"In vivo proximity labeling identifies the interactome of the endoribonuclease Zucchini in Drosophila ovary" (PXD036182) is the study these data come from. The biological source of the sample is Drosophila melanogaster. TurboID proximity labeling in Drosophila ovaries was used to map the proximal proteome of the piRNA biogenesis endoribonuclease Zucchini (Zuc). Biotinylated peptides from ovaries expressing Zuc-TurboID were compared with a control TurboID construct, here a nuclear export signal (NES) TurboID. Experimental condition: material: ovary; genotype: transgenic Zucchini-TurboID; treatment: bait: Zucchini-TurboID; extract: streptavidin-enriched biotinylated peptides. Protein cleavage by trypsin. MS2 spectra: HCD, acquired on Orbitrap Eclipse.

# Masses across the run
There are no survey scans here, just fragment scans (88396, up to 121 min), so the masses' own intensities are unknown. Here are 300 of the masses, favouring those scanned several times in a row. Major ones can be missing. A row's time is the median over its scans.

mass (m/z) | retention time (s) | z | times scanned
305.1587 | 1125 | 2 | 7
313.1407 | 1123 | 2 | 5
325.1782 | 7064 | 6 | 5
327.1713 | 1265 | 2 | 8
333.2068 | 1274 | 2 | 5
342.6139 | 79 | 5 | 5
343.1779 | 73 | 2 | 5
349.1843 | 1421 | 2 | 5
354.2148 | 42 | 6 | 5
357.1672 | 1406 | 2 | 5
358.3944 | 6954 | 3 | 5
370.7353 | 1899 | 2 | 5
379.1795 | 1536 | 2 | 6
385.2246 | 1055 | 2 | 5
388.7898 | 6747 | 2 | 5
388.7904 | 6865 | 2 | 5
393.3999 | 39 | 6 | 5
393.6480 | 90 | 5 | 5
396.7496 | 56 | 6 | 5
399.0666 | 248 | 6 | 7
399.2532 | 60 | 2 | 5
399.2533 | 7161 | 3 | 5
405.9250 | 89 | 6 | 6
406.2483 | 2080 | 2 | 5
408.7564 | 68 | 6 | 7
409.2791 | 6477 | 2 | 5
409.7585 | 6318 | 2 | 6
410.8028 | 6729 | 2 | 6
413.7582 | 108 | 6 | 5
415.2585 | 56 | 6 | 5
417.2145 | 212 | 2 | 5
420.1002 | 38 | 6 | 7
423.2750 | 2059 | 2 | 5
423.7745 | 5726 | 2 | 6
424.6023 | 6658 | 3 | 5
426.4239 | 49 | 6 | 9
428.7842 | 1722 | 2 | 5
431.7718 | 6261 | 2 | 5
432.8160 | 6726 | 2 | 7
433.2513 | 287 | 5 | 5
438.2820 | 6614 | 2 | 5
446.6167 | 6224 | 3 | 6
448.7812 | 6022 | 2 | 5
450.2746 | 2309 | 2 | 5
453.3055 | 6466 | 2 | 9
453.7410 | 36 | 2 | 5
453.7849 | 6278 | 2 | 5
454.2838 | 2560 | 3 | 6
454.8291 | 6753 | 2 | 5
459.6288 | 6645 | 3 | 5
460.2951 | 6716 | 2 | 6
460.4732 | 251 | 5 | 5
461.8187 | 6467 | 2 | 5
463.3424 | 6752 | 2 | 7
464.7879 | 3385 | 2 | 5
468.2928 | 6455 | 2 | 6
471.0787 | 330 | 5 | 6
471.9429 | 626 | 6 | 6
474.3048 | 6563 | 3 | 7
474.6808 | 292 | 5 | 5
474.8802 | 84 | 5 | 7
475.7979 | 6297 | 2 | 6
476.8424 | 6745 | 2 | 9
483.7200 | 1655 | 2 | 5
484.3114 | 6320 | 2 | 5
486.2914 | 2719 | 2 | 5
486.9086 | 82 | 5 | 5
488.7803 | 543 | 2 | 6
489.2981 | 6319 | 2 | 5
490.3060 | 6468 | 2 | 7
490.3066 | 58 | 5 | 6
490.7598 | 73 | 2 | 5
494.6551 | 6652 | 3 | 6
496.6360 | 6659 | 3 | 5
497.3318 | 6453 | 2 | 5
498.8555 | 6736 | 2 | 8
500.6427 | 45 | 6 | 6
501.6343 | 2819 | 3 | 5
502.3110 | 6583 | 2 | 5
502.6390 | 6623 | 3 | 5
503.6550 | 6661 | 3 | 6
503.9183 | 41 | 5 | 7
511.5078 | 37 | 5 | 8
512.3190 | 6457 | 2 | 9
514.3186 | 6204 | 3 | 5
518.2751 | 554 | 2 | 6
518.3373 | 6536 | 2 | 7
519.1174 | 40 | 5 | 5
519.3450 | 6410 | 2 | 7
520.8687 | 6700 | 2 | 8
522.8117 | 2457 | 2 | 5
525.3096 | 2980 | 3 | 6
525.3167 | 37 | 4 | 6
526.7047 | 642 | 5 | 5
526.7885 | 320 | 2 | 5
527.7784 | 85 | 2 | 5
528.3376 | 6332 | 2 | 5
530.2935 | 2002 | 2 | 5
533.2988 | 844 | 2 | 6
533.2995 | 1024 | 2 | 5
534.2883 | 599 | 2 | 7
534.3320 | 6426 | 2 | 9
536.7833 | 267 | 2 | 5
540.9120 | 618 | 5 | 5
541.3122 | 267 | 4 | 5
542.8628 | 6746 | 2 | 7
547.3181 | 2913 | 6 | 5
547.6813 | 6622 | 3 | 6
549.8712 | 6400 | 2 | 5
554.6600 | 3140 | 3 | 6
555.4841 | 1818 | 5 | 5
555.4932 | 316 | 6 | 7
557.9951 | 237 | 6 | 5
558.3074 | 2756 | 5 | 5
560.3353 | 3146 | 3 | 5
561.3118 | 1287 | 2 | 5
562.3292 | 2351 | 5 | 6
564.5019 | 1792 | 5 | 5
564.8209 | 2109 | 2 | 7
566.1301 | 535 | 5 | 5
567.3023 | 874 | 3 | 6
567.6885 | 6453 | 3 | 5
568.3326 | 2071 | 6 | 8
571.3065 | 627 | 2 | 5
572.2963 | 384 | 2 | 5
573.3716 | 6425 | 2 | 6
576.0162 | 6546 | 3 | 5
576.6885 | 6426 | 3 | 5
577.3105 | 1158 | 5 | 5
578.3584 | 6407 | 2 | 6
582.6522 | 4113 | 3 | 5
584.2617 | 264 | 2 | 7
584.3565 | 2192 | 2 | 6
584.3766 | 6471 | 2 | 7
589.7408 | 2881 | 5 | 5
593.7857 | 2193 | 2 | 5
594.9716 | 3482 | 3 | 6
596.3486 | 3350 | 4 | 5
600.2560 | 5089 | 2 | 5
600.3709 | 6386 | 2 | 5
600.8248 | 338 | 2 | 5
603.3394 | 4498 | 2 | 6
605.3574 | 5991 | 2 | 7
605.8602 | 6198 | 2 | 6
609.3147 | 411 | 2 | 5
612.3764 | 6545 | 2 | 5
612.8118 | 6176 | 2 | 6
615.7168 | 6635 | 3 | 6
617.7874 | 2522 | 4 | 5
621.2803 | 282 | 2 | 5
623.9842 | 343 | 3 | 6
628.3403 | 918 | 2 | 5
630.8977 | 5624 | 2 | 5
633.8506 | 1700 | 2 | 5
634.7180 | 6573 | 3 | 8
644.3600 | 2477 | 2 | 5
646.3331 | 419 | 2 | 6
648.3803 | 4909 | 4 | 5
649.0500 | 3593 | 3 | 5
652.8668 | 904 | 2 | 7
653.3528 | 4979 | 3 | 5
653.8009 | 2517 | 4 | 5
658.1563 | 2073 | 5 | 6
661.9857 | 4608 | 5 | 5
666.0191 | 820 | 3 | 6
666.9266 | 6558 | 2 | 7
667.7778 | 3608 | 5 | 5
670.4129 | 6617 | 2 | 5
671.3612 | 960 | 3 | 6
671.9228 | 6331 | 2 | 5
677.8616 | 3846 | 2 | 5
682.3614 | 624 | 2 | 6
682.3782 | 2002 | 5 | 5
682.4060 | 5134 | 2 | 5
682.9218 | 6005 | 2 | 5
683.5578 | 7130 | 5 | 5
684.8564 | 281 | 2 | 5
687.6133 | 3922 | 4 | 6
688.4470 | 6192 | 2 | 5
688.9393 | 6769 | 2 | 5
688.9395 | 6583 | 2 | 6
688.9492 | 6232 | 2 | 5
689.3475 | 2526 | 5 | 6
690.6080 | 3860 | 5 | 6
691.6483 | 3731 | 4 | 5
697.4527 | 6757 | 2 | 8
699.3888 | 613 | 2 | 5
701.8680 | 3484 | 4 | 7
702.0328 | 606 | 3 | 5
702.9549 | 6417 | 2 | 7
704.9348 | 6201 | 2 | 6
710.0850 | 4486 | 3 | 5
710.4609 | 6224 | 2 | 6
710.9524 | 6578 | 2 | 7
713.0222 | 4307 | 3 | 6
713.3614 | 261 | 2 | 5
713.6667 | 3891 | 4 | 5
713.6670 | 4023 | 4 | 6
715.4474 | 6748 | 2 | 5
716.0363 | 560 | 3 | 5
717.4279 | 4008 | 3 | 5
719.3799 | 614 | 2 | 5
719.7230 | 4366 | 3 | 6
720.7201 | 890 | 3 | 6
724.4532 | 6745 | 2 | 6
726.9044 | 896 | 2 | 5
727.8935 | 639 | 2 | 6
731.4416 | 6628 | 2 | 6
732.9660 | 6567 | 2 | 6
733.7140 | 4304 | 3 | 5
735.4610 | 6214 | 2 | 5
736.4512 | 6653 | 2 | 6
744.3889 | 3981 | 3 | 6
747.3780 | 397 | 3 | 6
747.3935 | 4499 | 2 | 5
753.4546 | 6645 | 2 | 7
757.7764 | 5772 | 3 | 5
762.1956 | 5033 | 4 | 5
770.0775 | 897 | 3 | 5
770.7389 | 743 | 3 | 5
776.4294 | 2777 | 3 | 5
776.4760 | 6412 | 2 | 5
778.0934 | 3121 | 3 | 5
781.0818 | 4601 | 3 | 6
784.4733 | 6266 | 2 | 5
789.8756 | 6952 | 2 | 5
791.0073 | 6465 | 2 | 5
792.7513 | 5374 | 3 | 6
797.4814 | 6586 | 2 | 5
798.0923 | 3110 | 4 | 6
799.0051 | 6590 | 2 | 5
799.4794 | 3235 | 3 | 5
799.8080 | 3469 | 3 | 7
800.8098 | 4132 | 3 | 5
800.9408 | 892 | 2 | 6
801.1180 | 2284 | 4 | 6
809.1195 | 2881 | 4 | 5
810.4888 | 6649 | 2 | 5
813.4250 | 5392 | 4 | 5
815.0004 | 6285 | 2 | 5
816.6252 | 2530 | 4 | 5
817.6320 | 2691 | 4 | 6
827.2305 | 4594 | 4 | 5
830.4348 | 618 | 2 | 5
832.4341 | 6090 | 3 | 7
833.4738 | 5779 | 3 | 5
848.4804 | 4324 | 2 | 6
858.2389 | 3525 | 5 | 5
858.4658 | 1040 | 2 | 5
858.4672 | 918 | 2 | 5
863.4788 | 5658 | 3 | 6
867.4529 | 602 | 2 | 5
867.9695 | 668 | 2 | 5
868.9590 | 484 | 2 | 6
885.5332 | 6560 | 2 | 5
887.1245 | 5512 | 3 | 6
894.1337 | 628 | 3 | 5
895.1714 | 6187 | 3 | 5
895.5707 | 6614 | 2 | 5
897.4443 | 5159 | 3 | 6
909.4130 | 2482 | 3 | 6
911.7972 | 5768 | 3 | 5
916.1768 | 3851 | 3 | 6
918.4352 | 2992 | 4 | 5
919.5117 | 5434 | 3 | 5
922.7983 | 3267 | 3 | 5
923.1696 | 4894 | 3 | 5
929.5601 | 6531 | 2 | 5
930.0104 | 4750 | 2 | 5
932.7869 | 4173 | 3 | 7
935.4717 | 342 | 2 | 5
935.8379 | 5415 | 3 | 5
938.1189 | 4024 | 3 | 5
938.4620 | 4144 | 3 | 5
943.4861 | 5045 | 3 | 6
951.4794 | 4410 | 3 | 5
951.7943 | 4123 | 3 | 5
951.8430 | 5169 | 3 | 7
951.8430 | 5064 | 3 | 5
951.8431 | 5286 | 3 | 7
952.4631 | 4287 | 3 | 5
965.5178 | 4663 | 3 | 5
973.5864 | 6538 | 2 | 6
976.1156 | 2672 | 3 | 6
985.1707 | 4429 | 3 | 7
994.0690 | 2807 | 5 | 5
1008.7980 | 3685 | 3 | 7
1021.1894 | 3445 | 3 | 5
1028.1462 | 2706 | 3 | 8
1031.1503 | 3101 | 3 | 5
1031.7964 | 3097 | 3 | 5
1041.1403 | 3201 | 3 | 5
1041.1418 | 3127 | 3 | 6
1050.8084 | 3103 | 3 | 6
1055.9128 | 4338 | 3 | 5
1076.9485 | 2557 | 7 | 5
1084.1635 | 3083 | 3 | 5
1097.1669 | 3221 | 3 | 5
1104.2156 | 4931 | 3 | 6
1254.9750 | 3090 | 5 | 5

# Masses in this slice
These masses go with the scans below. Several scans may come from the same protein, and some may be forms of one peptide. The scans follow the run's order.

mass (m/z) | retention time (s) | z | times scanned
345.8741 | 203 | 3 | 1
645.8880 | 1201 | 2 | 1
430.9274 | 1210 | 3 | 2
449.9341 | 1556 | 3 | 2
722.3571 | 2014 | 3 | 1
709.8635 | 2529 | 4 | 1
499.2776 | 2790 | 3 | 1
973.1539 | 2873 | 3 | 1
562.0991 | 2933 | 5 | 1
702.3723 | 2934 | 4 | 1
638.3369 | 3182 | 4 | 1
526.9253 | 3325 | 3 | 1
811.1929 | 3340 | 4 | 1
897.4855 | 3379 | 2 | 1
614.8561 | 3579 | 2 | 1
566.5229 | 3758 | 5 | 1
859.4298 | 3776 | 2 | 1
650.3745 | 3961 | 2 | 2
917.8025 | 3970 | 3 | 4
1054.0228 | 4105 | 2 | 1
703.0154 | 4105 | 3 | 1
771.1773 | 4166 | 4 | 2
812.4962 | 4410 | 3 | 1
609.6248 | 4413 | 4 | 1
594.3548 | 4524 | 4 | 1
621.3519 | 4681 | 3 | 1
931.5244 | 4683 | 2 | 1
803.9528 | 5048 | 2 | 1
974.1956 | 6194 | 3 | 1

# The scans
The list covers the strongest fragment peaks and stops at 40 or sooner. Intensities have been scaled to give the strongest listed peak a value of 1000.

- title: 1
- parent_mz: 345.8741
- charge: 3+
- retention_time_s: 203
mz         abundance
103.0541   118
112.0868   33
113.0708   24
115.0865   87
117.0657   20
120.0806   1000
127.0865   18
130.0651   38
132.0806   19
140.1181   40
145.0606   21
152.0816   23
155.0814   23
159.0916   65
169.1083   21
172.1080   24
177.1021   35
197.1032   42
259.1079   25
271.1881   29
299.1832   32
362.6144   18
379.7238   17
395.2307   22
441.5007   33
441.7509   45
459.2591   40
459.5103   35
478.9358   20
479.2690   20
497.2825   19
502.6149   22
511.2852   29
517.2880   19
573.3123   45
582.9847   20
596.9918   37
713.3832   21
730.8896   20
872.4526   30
Possible identities: no peptide assigned

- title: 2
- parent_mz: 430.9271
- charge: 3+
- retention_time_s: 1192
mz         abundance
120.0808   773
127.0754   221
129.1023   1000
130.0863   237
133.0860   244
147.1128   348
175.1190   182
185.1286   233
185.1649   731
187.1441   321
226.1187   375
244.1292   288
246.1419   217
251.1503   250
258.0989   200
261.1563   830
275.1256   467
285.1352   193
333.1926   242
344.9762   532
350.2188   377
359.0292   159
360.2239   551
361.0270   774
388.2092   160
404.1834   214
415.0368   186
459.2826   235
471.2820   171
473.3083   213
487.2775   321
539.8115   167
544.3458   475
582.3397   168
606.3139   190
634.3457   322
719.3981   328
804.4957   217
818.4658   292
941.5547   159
Possible identities:
1. VIHHFIALVNK (0.99)
Assigned peaks: 120.0808 = F immonium; 129.1023 = y1-H2O; 130.0863 = y1-NH3; 147.1128 = y1; 185.1286 = int(IA); 185.1649 = a2; 244.1292 = y2-NH3; 251.1503 = int(IH); 261.1563 = y2; 275.1256 = int(HH); 285.1352 = int(HF); 350.2188 = b3; 360.2239 = y3; 388.2092 = int(IHH); 459.2826 = a4; 471.2820 = y8++; 473.3083 = y4; 487.2775 = b4; 539.8115 = y9++; 544.3458 = y5; 634.3457 = b5; 804.4957 = y7; 818.4658 = b7; 941.5547 = y8

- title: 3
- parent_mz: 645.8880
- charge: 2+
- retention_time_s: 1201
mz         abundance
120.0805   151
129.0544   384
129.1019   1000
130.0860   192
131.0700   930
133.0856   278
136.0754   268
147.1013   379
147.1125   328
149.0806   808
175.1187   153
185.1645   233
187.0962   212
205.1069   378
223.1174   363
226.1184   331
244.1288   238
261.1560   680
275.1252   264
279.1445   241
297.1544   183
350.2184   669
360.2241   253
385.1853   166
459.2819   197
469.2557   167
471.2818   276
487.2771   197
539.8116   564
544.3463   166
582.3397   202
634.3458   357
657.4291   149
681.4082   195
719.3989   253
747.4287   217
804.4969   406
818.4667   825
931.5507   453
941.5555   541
The same neutral mass as scan 2, at another charge and at about the same time. Recurring here: scan 2's y1, y2, y3, y5, y7, y8, y8++ and y9++.
Possible identities:
1. VIHHFIALVNK (0.99)
Assigned peaks: 120.0805 = F immonium; 129.1019 = y1-H2O; 130.0860 = y1-NH3; 147.1125 = y1; 185.1645 = a2; 244.1288 = y2-NH3; 261.1560 = y2; 275.1252 = int(HH); 350.2184 = b3; 360.2241 = y3; 459.2819 = a4; 469.2557 = int(HFIA); 471.2818 = y8++; 487.2771 = b4; 539.8116 = y9++; 544.3463 = y5; 634.3458 = b5; 657.4291 = y6; 747.4287 = b6; 804.4969 = y7; 818.4667 = b7; 931.5507 = b8; 941.5555 = y8

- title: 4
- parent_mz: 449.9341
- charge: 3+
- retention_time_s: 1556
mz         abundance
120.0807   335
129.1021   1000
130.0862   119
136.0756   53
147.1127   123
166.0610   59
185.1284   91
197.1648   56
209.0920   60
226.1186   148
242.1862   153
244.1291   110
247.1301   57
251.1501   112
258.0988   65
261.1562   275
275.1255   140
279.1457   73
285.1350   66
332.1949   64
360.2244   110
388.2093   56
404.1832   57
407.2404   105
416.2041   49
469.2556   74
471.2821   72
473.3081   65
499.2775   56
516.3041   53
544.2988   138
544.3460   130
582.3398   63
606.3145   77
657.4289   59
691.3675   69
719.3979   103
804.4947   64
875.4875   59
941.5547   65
Against scan 3, this peptide measures about 57.02 Da heavier. The peaks in common include scan 3's y1, y2, y3, y5, y6, y7, y8 and y8++. Shifted by that mass: scan 3's b3 to 407.2404, b4 to 544.2988, b5 to 691.3675, b7 to 875.4875.
Possible identities:
1. (cam)-VIHHFIALVNK (0.65)
2. VIH(cam)HFIALVNK (0.10)
The peaks do not settle the modification site.
Assigned peaks for the leading candidate: 120.0807 = F immonium; 129.1021 = a1; 130.0862 = y1-NH3; 147.1127 = y1; 185.1284 = int(IA); 242.1862 = a2; 244.1291 = y2-NH3; 247.1301 = int(HH-CO); 251.1501 = int(IH); 261.1562 = y2; 275.1255 = int(HH); 285.1350 = int(HF); 332.1949 = int(FIA); 360.2244 = y3; 388.2093 = int(IHH); 407.2404 = b3; 469.2556 = int(HFIA); 471.2821 = y8++; 473.3081 = y4; 516.3041 = a4; 544.2988 = b4; 544.3460 = y5; 657.4289 = y6; 691.3675 = b5; 804.4947 = y7; 875.4875 = b7; 941.5547 = y8

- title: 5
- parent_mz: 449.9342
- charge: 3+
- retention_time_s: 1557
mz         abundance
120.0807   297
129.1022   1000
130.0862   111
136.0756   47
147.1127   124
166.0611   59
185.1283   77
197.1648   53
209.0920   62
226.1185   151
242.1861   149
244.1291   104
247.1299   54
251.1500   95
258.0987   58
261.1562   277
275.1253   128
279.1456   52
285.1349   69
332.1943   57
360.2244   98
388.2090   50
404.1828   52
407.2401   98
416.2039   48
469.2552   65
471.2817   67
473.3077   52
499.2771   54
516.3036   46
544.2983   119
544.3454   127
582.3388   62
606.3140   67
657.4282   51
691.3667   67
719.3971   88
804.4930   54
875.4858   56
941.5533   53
Compared with scan 3, the neutral mass is about 57.02 Da heavier. Shared peaks include scan 3's y1, y2, y3, y5, y6, y7, y8 and y8++. Shifted by that mass: scan 3's b3 to 407.2401, b4 to 544.2983, b5 to 691.3667, b7 to 875.4858.
Possible identities:
1. (cam)-VIHHFIALVNK (0.60)
2. VIH(cam)HFIALVNK (0.15)
The peaks do not settle the modification site.
Assigned peaks for the leading candidate: 120.0807 = F immonium; 129.1022 = a1; 130.0862 = y1-NH3; 147.1127 = y1; 185.1283 = int(IA); 242.1861 = a2; 244.1291 = y2-NH3; 247.1299 = int(HH-CO); 251.1500 = int(IH); 261.1562 = y2; 275.1253 = int(HH); 285.1349 = int(HF); 332.1943 = int(FIA); 360.2244 = y3; 388.2090 = int(IHH); 407.2401 = b3; 469.2552 = int(HFIA); 471.2817 = y8++; 473.3077 = y4; 516.3036 = a4; 544.2983 = b4; 544.3454 = y5; 657.4282 = y6; 691.3667 = b5; 804.4930 = y7; 875.4858 = b7; 941.5533 = y8

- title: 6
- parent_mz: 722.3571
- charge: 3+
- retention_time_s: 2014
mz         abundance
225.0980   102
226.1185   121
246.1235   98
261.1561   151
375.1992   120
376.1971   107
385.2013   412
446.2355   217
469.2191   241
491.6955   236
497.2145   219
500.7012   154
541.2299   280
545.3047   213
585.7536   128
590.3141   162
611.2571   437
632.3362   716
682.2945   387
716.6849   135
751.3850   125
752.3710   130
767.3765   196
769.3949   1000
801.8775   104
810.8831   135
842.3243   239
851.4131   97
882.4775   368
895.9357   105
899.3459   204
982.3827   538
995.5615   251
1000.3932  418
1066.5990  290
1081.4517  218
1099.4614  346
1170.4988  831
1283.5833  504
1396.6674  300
Possible identities:
1. (pyro)-QFTHNAC(cam)GTVALIHSVANNK (0.99)
Assigned peaks: 225.0980 = int(HS); 261.1561 = y2; 375.1992 = y3; 376.1971 = y7-H2O++; 385.2013 = y7++; 446.2355 = y4; 469.2191 = a4; 491.6955 = b9-H2O++; 497.2145 = b4; 500.7012 = b9++; 541.2299 = b10-H2O++; 545.3047 = y5; 585.7536 = b11++; 611.2571 = b5; 632.3362 = y6; 682.2945 = b6; 716.6849 = parent-NH3+++; 751.3850 = y7-H2O; 752.3710 = y7-NH3; 769.3949 = y7; 801.8775 = b15-H2O++; 810.8831 = b15++; 842.3243 = b7; 851.4131 = b16-H2O++; 882.4775 = y8; 895.9357 = b17++; 899.3459 = b8; 982.3827 = b9-H2O; 995.5615 = y9; 1000.3932 = b9; 1066.5990 = y10; 1081.4517 = b10-H2O; 1099.4614 = b10; 1170.4988 = b11; 1283.5833 = b12; 1396.6674 = b13

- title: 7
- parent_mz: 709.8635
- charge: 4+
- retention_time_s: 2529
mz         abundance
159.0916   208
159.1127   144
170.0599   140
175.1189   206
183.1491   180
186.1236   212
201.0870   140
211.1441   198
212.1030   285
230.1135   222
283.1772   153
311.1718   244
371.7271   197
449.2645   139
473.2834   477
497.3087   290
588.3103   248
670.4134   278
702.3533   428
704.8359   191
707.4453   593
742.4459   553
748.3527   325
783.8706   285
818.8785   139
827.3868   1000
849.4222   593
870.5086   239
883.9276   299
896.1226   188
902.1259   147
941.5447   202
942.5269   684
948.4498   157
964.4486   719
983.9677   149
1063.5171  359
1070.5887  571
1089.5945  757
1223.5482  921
Possible identities:
1. GTKPLPLYAEISASGKC(cam)VDFNDNALR (0.99)
Assigned peaks: 175.1189 = y1; 183.1491 = int(PL-CO); 186.1236 = int(GK); 201.0870 = int(AE); 211.1441 = int(PL); 473.2834 = y4; 497.3087 = b5; 588.3103 = y5; 702.3533 = y6; 704.8359 = y12++; 707.4453 = b7; 748.3527 = y13++; 783.8706 = y14++; 818.8785 = y15-NH3++; 827.3868 = y15++; 849.4222 = y7; 870.5086 = b8; 883.9276 = y16++; 941.5447 = b9; 948.4498 = y17++; 964.4486 = y8; 983.9677 = y18++; 1063.5171 = y9; 1070.5887 = b10; 1223.5482 = y10

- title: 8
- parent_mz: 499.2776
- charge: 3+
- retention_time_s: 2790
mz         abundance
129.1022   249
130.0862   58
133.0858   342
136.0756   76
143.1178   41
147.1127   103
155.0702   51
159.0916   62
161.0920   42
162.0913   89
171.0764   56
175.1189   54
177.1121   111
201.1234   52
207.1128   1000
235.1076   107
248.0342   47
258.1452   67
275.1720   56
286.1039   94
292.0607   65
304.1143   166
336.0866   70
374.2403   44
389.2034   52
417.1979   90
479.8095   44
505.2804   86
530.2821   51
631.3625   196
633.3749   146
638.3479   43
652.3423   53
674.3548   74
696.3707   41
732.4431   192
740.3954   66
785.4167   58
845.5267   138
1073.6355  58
Possible identities:
1. SFSTDLLVKMVQK (0.99)
Assigned peaks: 129.1022 = y1-H2O; 130.0862 = y1-NH3; 147.1127 = y1; 207.1128 = a2; 235.1076 = b2; 258.1452 = y2-NH3; 275.1720 = y2; 286.1039 = int(STD-H2O); 304.1143 = int(STD); 374.2403 = y3; 417.1979 = int(STDL); 479.8095 = y8++; 505.2804 = y4; 631.3625 = y11++; 633.3749 = y5; 732.4431 = y6; 845.5267 = y7; 1073.6355 = y9

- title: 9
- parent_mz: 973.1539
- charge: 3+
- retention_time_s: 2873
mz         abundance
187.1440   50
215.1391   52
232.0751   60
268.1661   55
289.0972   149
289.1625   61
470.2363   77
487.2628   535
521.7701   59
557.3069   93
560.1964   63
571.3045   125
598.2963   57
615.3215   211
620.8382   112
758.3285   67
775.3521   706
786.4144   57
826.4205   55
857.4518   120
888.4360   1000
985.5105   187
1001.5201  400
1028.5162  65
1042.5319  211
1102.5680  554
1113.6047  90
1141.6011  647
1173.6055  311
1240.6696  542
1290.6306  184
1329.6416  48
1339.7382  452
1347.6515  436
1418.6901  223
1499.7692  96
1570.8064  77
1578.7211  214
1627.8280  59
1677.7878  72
Possible identities: unidentified

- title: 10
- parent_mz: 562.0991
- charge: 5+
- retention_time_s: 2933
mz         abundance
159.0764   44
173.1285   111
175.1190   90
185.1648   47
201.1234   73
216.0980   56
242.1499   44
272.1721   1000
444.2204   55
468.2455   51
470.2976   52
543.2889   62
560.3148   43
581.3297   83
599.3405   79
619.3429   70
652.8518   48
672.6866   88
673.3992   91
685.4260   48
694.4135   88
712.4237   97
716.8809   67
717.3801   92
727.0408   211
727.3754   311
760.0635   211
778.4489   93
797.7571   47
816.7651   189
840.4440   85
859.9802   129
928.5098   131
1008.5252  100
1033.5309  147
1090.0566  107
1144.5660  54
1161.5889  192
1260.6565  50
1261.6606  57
Possible identities:
1. LSSAGLVYC(cam)HYGERVIQSILQREK (0.99)
Assigned peaks: 159.0764 = int(SA); 173.1285 = a2; 201.1234 = b2; 216.0980 = int(QS); 242.1499 = int(IQ); 543.2889 = y4-NH3; 560.3148 = y4; 619.3429 = y15+++; 672.6866 = y16+++; 673.3992 = y5; 727.0408 = y17+++; 727.3754 = y17+++ isotope; 760.0635 = y18+++; 778.4489 = y13++; 797.7571 = y19+++; 816.7651 = y20+++; 840.4440 = y21+++; 859.9802 = y14++; 928.5098 = y15++; 1008.5252 = y16++; 1090.0566 = y17++

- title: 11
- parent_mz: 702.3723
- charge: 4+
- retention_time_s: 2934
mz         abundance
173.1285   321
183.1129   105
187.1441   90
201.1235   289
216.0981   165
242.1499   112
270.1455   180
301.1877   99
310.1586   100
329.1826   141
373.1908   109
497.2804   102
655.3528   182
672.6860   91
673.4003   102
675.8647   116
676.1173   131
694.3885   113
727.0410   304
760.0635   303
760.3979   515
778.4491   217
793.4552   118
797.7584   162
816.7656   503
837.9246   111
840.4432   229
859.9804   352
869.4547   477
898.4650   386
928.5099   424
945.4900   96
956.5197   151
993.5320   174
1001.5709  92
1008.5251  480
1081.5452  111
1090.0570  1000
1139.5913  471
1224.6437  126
The same neutral mass as scan 10, at another charge and at about the same time. Recurring here: that scan's y16++, y16+++, y17++, y17+++, y18+++, y19+++, y20+++ and y21+++.
Possible identities:
1. LSSAGLVYC(cam)HYGERVIQSILQREK (0.99)
Assigned peaks: 173.1285 = a2; 183.1129 = b2-H2O; 201.1235 = b2; 216.0981 = int(QS); 242.1499 = int(IQ); 270.1455 = b3-H2O; 329.1826 = int(IQS); 672.6860 = y16+++; 673.4003 = y5; 727.0410 = y17+++; 760.0635 = y18+++; 760.3979 = y18+++ isotope; 778.4491 = y13++; 797.7584 = y19+++; 816.7656 = y20+++; 840.4432 = y21+++; 859.9804 = y14++; 869.4547 = y22+++; 898.4650 = y23+++; 928.5099 = y15++; 1001.5709 = y8; 1008.5251 = y16++; 1081.5452 = y17-NH3++; 1090.0570 = y17++; 1139.5913 = y18++; 1224.6437 = y20++

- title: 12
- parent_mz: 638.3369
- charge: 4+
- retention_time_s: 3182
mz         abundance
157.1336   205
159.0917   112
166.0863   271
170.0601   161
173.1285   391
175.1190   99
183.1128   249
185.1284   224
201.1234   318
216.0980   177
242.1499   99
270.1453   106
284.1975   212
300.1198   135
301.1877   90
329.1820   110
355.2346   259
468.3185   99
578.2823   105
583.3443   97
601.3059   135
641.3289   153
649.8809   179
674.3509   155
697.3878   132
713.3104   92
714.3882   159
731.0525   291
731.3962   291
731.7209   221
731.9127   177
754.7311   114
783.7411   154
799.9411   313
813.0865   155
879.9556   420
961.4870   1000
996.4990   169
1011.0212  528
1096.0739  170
Possible identities:
1. LSSAGLVYC(cam)HYGERVIQSILQR as its M+1 isotope (0.90)
Assigned peaks: 173.1285 = a2; 175.1190 = y1; 183.1128 = b2-H2O; 201.1234 = b2; 216.0980 = int(QS); 242.1499 = int(IQ); 270.1453 = b3-H2O; 329.1820 = int(IQS); 355.2346 = int(ILQ); 641.3289 = y15+++; 649.8809 = y11++; 674.3509 = y16+++; 731.0525 = y18+++; 754.7311 = y19+++; 783.7411 = y20+++; 799.9411 = y13++; 879.9556 = y14++; 961.4870 = y15++; 1011.0212 = y16++; 1096.0739 = y18++

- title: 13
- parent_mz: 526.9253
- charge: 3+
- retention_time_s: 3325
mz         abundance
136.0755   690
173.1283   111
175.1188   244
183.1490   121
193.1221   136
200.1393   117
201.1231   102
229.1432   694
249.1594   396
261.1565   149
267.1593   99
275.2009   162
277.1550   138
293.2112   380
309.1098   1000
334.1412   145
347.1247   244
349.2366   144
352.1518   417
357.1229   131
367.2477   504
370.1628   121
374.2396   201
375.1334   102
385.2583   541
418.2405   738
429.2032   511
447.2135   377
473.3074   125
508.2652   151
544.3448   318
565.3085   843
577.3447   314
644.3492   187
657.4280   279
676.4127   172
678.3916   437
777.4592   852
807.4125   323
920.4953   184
Possible identities:
1. EMNYYTVLFGVSR (0.99)
Assigned peaks: 136.0755 = Y immonium; 175.1188 = y1; 357.1229 = b3-H2O; 375.1334 = b3; 418.2405 = y4; 565.3085 = y5; 678.3916 = y6; 777.4592 = y7

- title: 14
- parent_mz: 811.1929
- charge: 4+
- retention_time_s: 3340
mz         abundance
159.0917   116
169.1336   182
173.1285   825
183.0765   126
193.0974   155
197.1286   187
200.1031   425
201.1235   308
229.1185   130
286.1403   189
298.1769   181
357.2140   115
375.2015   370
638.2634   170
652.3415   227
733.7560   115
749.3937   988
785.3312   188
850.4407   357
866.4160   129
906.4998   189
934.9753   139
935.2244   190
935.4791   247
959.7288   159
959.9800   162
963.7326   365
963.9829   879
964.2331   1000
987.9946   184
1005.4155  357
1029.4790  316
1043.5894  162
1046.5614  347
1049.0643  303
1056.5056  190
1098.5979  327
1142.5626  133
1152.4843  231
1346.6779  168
Possible identities:
1. VEGVPKLVVFNSGNSWRVAGVPVTPGSYLGR (0.60)
Assigned peaks: 159.0917 = W immonium; 201.1235 = a2; 229.1185 = b2; 286.1403 = b3; 298.1769 = int(PVT); 375.2015 = y7++; 652.3415 = y6; 749.3937 = y7; 850.4407 = y8; 1046.5614 = y10; 1049.0643 = b20++; 1098.5979 = b21++

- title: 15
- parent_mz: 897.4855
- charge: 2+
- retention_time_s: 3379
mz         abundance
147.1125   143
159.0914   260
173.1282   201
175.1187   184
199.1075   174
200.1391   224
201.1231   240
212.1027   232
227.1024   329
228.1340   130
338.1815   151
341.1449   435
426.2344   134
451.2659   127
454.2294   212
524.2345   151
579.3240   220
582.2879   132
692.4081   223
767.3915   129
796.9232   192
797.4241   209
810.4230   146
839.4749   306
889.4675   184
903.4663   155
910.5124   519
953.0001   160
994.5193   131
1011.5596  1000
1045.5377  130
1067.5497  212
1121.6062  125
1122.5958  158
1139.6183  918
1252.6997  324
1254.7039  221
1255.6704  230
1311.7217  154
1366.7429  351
Possible identities:
1. LSPENLQTAFIQIYR as its M+1 isotope (0.99)
Assigned peaks: 173.1282 = a2; 175.1187 = y1; 199.1075 = int(PE-CO); 200.1391 = int(NL-CO); 201.1231 = b2; 227.1024 = int(PE); 228.1340 = int(NL); 338.1815 = y2; 341.1449 = int(PEN); 451.2659 = y3; 454.2294 = int(PENL); 524.2345 = b5-NH3; 579.3240 = y4; 582.2879 = int(PENLQ); 692.4081 = y5; 796.9232 = y13++; 797.4241 = y13++ isotope; 839.4749 = y6; 910.5124 = y7; 1011.5596 = y8; 1121.6062 = y9-H2O; 1122.5958 = y9-NH3; 1139.6183 = y9; 1252.6997 = y10; 1366.7429 = y11

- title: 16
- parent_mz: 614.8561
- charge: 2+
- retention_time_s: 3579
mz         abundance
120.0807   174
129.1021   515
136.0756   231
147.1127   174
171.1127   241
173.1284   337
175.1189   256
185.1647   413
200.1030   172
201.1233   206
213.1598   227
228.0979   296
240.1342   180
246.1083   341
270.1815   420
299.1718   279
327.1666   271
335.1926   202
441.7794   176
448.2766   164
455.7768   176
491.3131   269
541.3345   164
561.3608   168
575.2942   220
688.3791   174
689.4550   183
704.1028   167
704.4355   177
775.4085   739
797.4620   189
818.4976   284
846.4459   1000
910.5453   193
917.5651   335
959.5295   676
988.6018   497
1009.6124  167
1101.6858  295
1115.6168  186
Possible identities:
1. LGVLASLVWDR (0.99)
Assigned peaks: 171.1127 = b2; 175.1189 = y1; 270.1815 = b3; 541.3345 = b6; 575.2942 = y4; 688.3791 = y5; 775.4085 = y6; 846.4459 = y7; 959.5295 = y8; 1115.6168 = y10

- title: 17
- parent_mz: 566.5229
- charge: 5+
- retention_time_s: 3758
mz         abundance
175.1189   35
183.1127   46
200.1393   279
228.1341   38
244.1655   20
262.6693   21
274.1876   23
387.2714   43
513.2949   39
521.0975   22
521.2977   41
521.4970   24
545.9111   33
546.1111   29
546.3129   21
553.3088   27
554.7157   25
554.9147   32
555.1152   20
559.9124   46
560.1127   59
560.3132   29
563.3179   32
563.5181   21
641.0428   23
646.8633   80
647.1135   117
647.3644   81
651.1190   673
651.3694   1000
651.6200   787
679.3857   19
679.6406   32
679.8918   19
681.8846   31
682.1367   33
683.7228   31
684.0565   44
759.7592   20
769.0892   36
Possible identities:
1. NIPARIDELERSLERTLIGQHIVR (0.90)
Assigned peaks: 175.1189 = y1; 200.1393 = a2; 228.1341 = b2; 262.6693 = y4++; 274.1876 = y2; 387.2714 = y3; 521.0975 = y22^5; 521.2977 = y22^5 isotope; 521.4970 = y22^5 2nd isotope; 683.7228 = y17+++; 684.0565 = y17+++ isotope; 759.7592 = y19+++; 769.0892 = b20+++

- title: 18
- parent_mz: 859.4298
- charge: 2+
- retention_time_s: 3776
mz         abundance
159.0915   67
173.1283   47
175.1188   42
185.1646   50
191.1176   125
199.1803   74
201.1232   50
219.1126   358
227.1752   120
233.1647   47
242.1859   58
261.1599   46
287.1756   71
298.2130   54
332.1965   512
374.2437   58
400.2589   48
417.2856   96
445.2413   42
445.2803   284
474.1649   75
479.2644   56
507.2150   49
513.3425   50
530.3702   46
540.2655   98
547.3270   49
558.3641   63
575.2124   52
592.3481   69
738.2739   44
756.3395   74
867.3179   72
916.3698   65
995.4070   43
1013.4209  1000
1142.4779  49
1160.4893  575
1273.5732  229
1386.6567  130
Possible identities:
1. AFILLFPC(cam)SETYEK (0.99)
Assigned peaks: 191.1176 = a2; 199.1803 = int(IL-CO); 219.1126 = b2; 227.1752 = int(IL); 233.1647 = int(FI-CO); 261.1599 = int(FI); 332.1965 = b3; 374.2437 = int(FIL); 417.2856 = a4; 445.2803 = b4; 474.1649 = int(PC(cam)SE); 507.2150 = y8++; 530.3702 = a5; 540.2655 = y4; 558.3641 = b5; 575.2124 = int(PC(cam)SET); 738.2739 = int(PC(cam)SETY); 756.3395 = y6; 916.3698 = y7; 995.4070 = y8-H2O; 1013.4209 = y8; 1142.4779 = y9-H2O; 1160.4893 = y9; 1273.5732 = y10; 1386.6567 = y11

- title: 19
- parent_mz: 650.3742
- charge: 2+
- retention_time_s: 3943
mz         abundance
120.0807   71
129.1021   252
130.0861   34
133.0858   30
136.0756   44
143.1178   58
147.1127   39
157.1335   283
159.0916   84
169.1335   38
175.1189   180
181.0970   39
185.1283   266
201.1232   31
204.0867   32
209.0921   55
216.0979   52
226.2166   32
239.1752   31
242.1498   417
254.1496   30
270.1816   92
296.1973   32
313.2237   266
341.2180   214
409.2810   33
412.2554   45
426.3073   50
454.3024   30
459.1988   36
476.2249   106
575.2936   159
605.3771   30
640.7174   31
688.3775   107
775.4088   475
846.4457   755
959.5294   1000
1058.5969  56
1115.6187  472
Relative to scan 16, the neutral mass is about 71.04 Da heavier. Recurring here: that scan's y1, y4, y5, y6, y7, y8 and y10. Moved by the same mass: that scan's b2 to 242.1498 (b3 here), b3 to 341.2180 (b4 here).
Possible identities:
1. ALGVLASLVWDR (0.99)
Assigned peaks: 157.1335 = a2; 159.0916 = W immonium; 175.1189 = y1; 185.1283 = b2; 201.1232 = int(SL); 242.1498 = b3; 270.1816 = int(LGV); 313.2237 = a4; 341.2180 = b4; 426.3073 = a5; 454.3024 = b5; 459.1988 = y3-NH3; 476.2249 = y3; 575.2936 = y4; 688.3775 = y5; 775.4088 = y6; 846.4457 = y7; 959.5294 = y8; 1058.5969 = y9; 1115.6187 = y10

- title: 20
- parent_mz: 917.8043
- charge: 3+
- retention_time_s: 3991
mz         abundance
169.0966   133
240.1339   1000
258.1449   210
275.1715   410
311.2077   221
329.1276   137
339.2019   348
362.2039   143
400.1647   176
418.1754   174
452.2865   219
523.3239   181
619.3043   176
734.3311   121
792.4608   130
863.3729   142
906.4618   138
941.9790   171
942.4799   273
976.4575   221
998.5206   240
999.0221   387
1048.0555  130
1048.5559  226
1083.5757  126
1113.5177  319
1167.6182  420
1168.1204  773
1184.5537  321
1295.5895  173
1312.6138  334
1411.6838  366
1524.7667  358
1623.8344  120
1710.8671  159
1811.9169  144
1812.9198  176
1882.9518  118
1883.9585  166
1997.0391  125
Possible identities:
1. GSLC(cam)PAAVLATSVLVQAHLEDQEGSAK (0.99)
Assigned peaks: 169.0966 = int(PA); 240.1339 = b3-H2O; 258.1449 = b3; 329.1276 = int(C(cam)PA); 339.2019 = int(PAAV); 362.2039 = y4; 400.1647 = b4-H2O; 418.1754 = b4; 452.2865 = int(PAAVL); 523.3239 = int(PAAVLA); 619.3043 = y6; 734.3311 = y7; 863.3729 = y8; 906.4618 = y17++; 941.9790 = y18++; 942.4799 = y18++ isotope; 976.4575 = y9; 998.5206 = y19++; 999.0221 = y19++ isotope; 1048.0555 = y20++; 1048.5559 = y20++ isotope; 1083.5757 = y21++; 1113.5177 = y10; 1167.6182 = y23++; 1168.1204 = y23++ isotope; 1184.5537 = y11; 1295.5895 = y12-NH3; 1312.6138 = y12; 1411.6838 = y13; 1524.7667 = y14; 1623.8344 = y15; 1710.8671 = y16; 1811.9169 = y17; 1812.9198 = y17 isotope; 1882.9518 = y18; 1883.9585 = y18 isotope

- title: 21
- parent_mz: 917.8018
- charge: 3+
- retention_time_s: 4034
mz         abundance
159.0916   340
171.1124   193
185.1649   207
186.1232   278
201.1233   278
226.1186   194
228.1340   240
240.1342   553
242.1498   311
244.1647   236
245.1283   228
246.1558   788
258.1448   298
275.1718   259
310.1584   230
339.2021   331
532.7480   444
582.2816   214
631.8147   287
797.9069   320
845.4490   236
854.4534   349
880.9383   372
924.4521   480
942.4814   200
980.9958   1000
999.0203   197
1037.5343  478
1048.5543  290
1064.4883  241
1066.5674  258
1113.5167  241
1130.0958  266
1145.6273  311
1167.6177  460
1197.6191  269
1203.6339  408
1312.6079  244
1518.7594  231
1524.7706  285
The same precursor as scan 20. Recurring here: scan 20's b3, y10, y12, y14 and y23++.
Possible identities:
1. GSLC(cam)PAAVLATSVLVQAHLEDQEGSAK (0.60)
Assigned peaks: 201.1233 = y2-NH3; 240.1342 = b3-H2O; 258.1448 = b3; 310.1584 = y6++; 1113.5167 = y10; 1167.6177 = y23++; 1312.6079 = y12; 1524.7706 = y14

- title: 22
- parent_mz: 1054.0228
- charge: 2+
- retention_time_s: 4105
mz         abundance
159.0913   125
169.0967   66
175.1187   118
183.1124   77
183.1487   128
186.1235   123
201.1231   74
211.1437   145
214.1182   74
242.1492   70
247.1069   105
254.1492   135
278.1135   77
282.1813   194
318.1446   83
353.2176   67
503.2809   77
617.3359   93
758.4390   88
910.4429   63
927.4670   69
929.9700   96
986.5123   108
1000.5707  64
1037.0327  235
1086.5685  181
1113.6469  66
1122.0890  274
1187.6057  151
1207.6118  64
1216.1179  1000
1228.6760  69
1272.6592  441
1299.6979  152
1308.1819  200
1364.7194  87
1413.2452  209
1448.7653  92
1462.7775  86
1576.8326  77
Possible identities:
1. NVEGMNYADIEIALAGLADK (0.90)
Assigned peaks: 186.1235 = a2; 214.1182 = b2; 503.2809 = y5; 758.4390 = y8; 1000.5707 = y10; 1113.6469 = y11; 1228.6760 = y12; 1462.7775 = y14; 1576.8326 = y15

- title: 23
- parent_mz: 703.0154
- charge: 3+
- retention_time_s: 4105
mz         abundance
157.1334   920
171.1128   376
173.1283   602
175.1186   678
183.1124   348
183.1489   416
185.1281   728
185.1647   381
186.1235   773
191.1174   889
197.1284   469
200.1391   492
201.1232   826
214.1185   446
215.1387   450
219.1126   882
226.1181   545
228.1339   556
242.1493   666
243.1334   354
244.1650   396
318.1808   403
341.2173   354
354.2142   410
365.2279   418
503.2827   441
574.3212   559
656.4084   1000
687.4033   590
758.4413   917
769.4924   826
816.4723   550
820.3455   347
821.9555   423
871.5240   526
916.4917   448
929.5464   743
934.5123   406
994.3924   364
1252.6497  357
Same neutral mass as scan 22, at another charge and at about the same time. Recurring here: that scan's b2, y5 and y8.
Possible identities:
1. NVEGMNYADIEIALAGLADK (0.90)
Assigned peaks: 186.1235 = a2; 214.1185 = b2; 242.1493 = int(LAG); 503.2827 = y5; 574.3212 = y6; 687.4033 = y7; 758.4413 = y8; 871.5240 = y9; 994.3924 = b9

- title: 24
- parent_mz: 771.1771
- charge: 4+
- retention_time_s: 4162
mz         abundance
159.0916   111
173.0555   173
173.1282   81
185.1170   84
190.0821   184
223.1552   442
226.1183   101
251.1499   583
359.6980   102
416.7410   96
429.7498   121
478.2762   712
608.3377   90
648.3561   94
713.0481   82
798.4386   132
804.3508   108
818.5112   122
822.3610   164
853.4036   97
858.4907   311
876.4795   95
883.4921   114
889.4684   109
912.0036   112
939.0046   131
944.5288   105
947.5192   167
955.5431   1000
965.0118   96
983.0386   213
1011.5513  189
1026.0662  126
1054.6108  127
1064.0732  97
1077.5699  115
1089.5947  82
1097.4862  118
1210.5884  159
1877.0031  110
Possible identities:
1. HLPEDETFQLVSKIYKVVPPILTETGK (0.90)
Assigned peaks: 223.1552 = a2; 251.1499 = b2; 429.7498 = y8++; 478.2762 = y9++; 648.3561 = y6; 804.3508 = b7-H2O; 822.3610 = b7; 858.4907 = y8; 883.4921 = b23+++; 955.5431 = y9; 965.0118 = b16++; 1054.6108 = y10; 1064.0732 = b18++; 1097.4862 = b9

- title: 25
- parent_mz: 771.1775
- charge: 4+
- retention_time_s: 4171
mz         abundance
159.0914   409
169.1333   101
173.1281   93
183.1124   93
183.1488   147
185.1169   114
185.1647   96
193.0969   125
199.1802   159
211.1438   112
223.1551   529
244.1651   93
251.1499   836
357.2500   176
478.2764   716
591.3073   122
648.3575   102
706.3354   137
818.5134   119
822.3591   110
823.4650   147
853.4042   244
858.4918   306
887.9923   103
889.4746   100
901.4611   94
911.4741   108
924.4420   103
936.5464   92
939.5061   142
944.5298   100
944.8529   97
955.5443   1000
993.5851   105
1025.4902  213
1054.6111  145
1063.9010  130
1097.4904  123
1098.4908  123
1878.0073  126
The same precursor as scan 24 and at about the same time. Recurring here: that scan's b2, b7, b9, y6, y8, y9, y9++ and y10.
Possible identities:
1. HLPEDETFQLVSKIYKVVPPILTETGK (0.90)
Assigned peaks: 183.1488 = int(LP-CO); 211.1438 = int(LP); 223.1551 = a2; 251.1499 = b2; 478.2764 = y9++; 648.3575 = y6; 822.3591 = b7; 858.4918 = y8; 955.5443 = y9; 1054.6111 = y10; 1097.4904 = b9; 1098.4908 = b9 isotope
Likely co-fragmented peptide: GPLINASAVLGYQGWLAGYQTAFDTQQSK (4+), giving 591.3073 = y5; 706.3354 = y6; 823.4650 = b9; 853.4042 = y7; 924.4420 = y8; 936.5464 = b10; 1025.4902 = y9

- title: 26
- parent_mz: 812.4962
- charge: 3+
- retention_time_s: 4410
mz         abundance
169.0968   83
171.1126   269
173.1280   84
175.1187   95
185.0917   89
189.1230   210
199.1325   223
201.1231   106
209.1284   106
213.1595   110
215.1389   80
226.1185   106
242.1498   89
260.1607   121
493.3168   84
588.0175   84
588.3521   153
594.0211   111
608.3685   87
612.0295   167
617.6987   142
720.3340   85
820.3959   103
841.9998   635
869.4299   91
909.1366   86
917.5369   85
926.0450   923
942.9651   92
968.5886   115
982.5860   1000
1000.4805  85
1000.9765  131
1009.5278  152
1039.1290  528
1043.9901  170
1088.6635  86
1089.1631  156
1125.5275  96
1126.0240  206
Possible identities:
1. EAVLFLRKIKAAVENPAIIVAGL (0.90)
Assigned peaks: 169.0968 = int(PA); 171.1126 = y2-H2O; 189.1230 = y2; 213.1595 = int(VL); 242.1498 = y3-H2O; 260.1607 = y3; 841.9998 = b15++; 917.5369 = b17-NH3++; 926.0450 = b17++; 982.5860 = b18++; 1039.1290 = b19++; 1088.6635 = b20++; 1089.1631 = b20++ isotope

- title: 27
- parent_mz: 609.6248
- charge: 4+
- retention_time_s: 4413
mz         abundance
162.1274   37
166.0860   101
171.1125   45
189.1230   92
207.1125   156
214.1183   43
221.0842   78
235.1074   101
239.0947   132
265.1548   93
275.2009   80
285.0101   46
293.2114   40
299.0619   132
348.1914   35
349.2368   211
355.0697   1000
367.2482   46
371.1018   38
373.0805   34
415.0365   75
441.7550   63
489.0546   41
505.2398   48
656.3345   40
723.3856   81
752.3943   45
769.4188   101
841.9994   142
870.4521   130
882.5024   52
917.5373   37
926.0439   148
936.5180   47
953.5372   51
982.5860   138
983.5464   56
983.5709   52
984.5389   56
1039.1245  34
The same neutral mass as scan 26, at another charge and at about the same time. Recurring here: scan 26's b15++, b17++, b18++, b19++ and y2.
Possible identities:
1. EAVLFLRKIKAAVENPAIIVAGL (0.60)
Assigned peaks: 171.1125 = y2-H2O; 189.1230 = y2; 841.9994 = b15++; 917.5373 = b17-NH3++; 926.0439 = b17++; 982.5860 = b18++; 1039.1245 = b19++
Likely co-fragmented peptide: VNSVGQALLAVF (2+), giving 166.0860 = y1; 214.1183 = b2; 265.1548 = y2; 656.3345 = b7; 769.4188 = b8; 882.5024 = b9; 953.5372 = b10

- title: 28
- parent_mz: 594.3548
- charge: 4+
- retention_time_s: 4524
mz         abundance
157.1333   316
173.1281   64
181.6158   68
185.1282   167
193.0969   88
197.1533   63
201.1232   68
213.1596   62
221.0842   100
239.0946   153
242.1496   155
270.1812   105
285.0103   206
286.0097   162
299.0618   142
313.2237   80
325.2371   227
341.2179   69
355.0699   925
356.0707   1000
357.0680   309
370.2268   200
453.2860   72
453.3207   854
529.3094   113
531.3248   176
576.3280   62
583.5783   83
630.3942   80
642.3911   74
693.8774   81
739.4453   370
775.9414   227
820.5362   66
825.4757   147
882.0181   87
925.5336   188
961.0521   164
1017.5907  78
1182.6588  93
Against scan 19, the neutral mass is about 1074.66 Da heavier. The peaks in common include that scan's b2, b3 and b4.
Possible identities:
1. ALGVLASLVWDRALGLPIERPK (0.99)
Assigned peaks: 157.1333 = a2; 185.1282 = b2; 242.1496 = b3; 270.1812 = int(LGV); 313.2237 = a4; 341.2179 = b4; 370.2268 = y6++; 529.3094 = y4; 642.3911 = y5; 739.4453 = y6; 775.9414 = y13++; 825.4757 = y14++; 882.0181 = y15++; 925.5336 = y16++; 961.0521 = y17++; 1017.5907 = y18++

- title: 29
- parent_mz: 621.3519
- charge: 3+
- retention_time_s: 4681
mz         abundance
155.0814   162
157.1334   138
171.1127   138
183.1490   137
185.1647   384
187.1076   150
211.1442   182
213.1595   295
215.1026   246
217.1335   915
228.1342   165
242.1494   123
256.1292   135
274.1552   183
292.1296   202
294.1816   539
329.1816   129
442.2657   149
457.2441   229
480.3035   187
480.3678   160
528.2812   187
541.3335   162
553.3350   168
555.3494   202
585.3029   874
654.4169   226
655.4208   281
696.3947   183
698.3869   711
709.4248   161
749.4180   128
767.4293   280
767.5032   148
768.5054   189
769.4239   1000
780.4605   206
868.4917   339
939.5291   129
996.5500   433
Possible identities:
1. VDPLTIGAVGAVALGAYFK (0.99)
Assigned peaks: 171.1127 = int(IG); 183.1490 = int(PL-CO); 187.1076 = a2; 211.1442 = int(PL); 215.1026 = b2; 228.1342 = int(GAV); 242.1494 = int(IGA); 256.1292 = y4-NH3++; 292.1296 = int(GAY); 294.1816 = y2; 457.2441 = y3; 528.2812 = y4; 553.3350 = int(PLTIGA); 585.3029 = y5; 696.3947 = b7; 698.3869 = y6; 749.4180 = b8-H2O; 767.4293 = b8; 769.4239 = y7; 868.4917 = y8; 939.5291 = y9; 996.5500 = y10

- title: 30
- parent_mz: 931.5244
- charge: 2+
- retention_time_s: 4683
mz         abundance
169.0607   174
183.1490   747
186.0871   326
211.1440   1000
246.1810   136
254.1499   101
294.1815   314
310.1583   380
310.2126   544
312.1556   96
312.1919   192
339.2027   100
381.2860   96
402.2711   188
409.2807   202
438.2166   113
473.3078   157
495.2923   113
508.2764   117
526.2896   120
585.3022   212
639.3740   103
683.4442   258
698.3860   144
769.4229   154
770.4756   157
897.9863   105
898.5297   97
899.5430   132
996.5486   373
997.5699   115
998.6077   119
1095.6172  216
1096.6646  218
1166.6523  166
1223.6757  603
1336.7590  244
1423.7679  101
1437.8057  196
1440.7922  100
Same neutral mass as scan 29, in a different charge state and at about the same time. Recurring here: scan 29's y2, y5, y6, y7 and y10.
Possible identities:
1. VDPLTIGAVGAVALGAYFK (0.99)
Assigned peaks: 294.1815 = y2; 312.1556 = b3; 312.1919 = int(PLT); 508.2764 = b5-H2O; 526.2896 = b5; 585.3022 = y5; 639.3740 = b6; 698.3860 = y6; 769.4229 = y7; 996.5486 = y10; 1095.6172 = y11; 1166.6523 = y12; 1223.6757 = y13; 1336.7590 = y14; 1437.8057 = y15

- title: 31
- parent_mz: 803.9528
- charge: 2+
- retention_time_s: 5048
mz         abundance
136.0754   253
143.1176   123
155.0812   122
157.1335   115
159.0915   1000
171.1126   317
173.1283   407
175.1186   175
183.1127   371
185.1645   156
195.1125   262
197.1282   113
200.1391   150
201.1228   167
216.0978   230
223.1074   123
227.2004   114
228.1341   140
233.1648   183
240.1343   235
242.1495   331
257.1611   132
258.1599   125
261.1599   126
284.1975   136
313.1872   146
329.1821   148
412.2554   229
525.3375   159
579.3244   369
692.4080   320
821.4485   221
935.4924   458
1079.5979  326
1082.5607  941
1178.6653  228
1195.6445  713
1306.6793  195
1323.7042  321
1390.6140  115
Possible identities:
1. VAIQLFNEIGSIFR (0.99)
Assigned peaks: 143.1176 = a2; 171.1126 = b2; 173.1283 = int(SI-CO); 175.1186 = y1; 183.1127 = int(SI-H2O); 201.1228 = int(SI); 233.1648 = int(LF-CO); 242.1495 = int(IQ); 261.1599 = int(LF); 284.1975 = b3; 313.1872 = int(AIQ); 412.2554 = b4; 525.3375 = b5; 579.3244 = y5; 692.4080 = y6; 821.4485 = y7; 935.4924 = y8; 1082.5607 = y9; 1195.6445 = y10; 1306.6793 = y11-NH3; 1323.7042 = y11

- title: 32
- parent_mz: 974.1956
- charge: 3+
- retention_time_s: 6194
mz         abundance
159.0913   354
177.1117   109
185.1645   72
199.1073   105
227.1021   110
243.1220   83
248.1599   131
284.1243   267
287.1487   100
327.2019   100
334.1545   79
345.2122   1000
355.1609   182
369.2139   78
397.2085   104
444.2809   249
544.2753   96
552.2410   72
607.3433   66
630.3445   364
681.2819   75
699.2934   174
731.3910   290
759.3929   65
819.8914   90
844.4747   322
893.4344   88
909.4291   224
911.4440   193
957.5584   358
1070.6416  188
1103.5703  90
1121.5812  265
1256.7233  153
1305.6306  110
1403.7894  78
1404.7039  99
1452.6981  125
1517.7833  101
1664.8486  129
Possible identities:
1. VLPAADGGTEPLPEGLFWLLLTGEVPTK (0.90)
Assigned peaks: 159.0913 = W immonium; 185.1645 = a2; 199.1073 = int(PT); 227.1021 = int(EP); 248.1599 = y2; 284.1243 = int(PEG); 327.2019 = y3-H2O; 334.1545 = int(FW); 345.2122 = y3; 355.1609 = int(PAAD); 397.2085 = int(LPEG); 444.2809 = y4; 544.2753 = int(PEGLF); 607.3433 = int(PLPEGL); 630.3445 = y6; 731.3910 = y7; 844.4747 = y8; 893.4344 = b10-H2O; 911.4440 = b10; 957.5584 = y9; 1070.6416 = y10; 1103.5703 = b12-H2O; 1121.5812 = b12; 1256.7233 = y11; 1403.7894 = y12; 1404.7039 = b15; 1517.7833 = b16; 1664.8486 = b17

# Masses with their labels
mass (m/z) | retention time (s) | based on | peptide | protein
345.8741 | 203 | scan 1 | no label | -
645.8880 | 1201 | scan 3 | VIHHFIALVNK | Uch
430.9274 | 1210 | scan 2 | VIHHFIALVNK | Uch
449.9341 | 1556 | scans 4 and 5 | (cam)-VIHHFIALVNK (uncertain) | Uch, if the peptide is right
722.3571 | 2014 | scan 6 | (pyro)-QFTHNAC(cam)GTVALIHSVANNK | Uch
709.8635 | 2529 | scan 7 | GTKPLPLYAEISASGKC(cam)VDFNDNALR | mRpS30
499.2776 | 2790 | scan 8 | SFSTDLLVKMVQK | Cs1
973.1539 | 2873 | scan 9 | no label | -
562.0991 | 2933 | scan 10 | LSSAGLVYC(cam)HYGERVIQSILQREK | LD44814p (Q8MQQ5)
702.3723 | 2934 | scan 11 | LSSAGLVYC(cam)HYGERVIQSILQREK | LD44814p (Q8MQQ5)
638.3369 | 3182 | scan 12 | LSSAGLVYC(cam)HYGERVIQSILQR as its M+1 isotope | LD44814p (Q8MQQ5)
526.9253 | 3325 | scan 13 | EMNYYTVLFGVSR | Cs1
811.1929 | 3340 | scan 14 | VEGVPKLVVFNSGNSWRVAGVPVTPGSYLGR (uncertain) | LD44814p (Q8MQQ5), if the peptide is right
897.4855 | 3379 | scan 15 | LSPENLQTAFIQIYR as its M+1 isotope | LD44814p (Q8MQQ5)
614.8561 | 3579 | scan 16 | LGVLASLVWDR | Cs1
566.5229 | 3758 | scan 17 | NIPARIDELERSLERTLIGQHIVR | Torsin
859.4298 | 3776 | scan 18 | AFILLFPC(cam)SETYEK | Uch
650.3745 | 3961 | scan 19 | ALGVLASLVWDR | Cs1
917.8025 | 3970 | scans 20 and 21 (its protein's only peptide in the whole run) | GSLC(cam)PAAVLATSVLVQAHLEDQEGSAK | LD47413p (Q8SZY9) (rests on one peptide)
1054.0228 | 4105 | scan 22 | NVEGMNYADIEIALAGLADK | Dlst
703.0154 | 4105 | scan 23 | NVEGMNYADIEIALAGLADK | Dlst
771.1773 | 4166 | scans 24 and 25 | HLPEDETFQLVSKIYKVVPPILTETGK | Cs1
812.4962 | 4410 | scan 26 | EAVLFLRKIKAAVENPAIIVAGL | Dlst
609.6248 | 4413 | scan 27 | EAVLFLRKIKAAVENPAIIVAGL (uncertain) | Dlst, if the peptide is right
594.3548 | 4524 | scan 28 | ALGVLASLVWDRALGLPIERPK | Cs1
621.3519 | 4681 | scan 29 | VDPLTIGAVGAVALGAYFK | Torsin
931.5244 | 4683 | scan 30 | VDPLTIGAVGAVALGAYFK | Torsin
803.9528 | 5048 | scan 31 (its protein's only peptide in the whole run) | VAIQLFNEIGSIFR | Spt-I (rests on one peptide)
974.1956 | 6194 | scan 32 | VLPAADGGTEPLPEGLFWLLLTGEVPTK | Cs1

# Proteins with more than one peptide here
- Scans 2, 3, 6 and 18: 3 peptides of Ubiquitin carboxyl-terminal hydrolase (Uch, P35122). These scans cover residues 49-62, 87-106 and 161-171 of its 227 residues. Scans 4 and 5 may belong here too.
- Scans 8, 13, 16, 19, 24, 25, 28 and 32: 7 peptides of Probable citrate synthase, mitochondrial (Cs1, Q9W401). These scans cover residues 105-132, 368-394 and 417-464 of its 464 residues.
- Scans 10, 11, 12 and 15: 3 peptides of LD44814p (CG11980, Q8MQQ5). These scans cover residues 115-138 and 142-156 of its 360 residues. Scan 14 may belong here too.
- Scans 17, 29 and 30: 2 peptides of Torsin-like protein (Torsin, O77277). These scans cover residues 25-43 and 58-81 of its 340 residues.
- Scans 22, 23 and 26: 2 peptides of Dihydrolipoyllysine-residue succinyltransferase component of 2-oxoglutarate dehydrogenase complex, mitochondrial (Dlst, Q9VGQ1). These scans cover residues 349-368 and 446-468 of its 468 residues. Scan 27 may belong here too.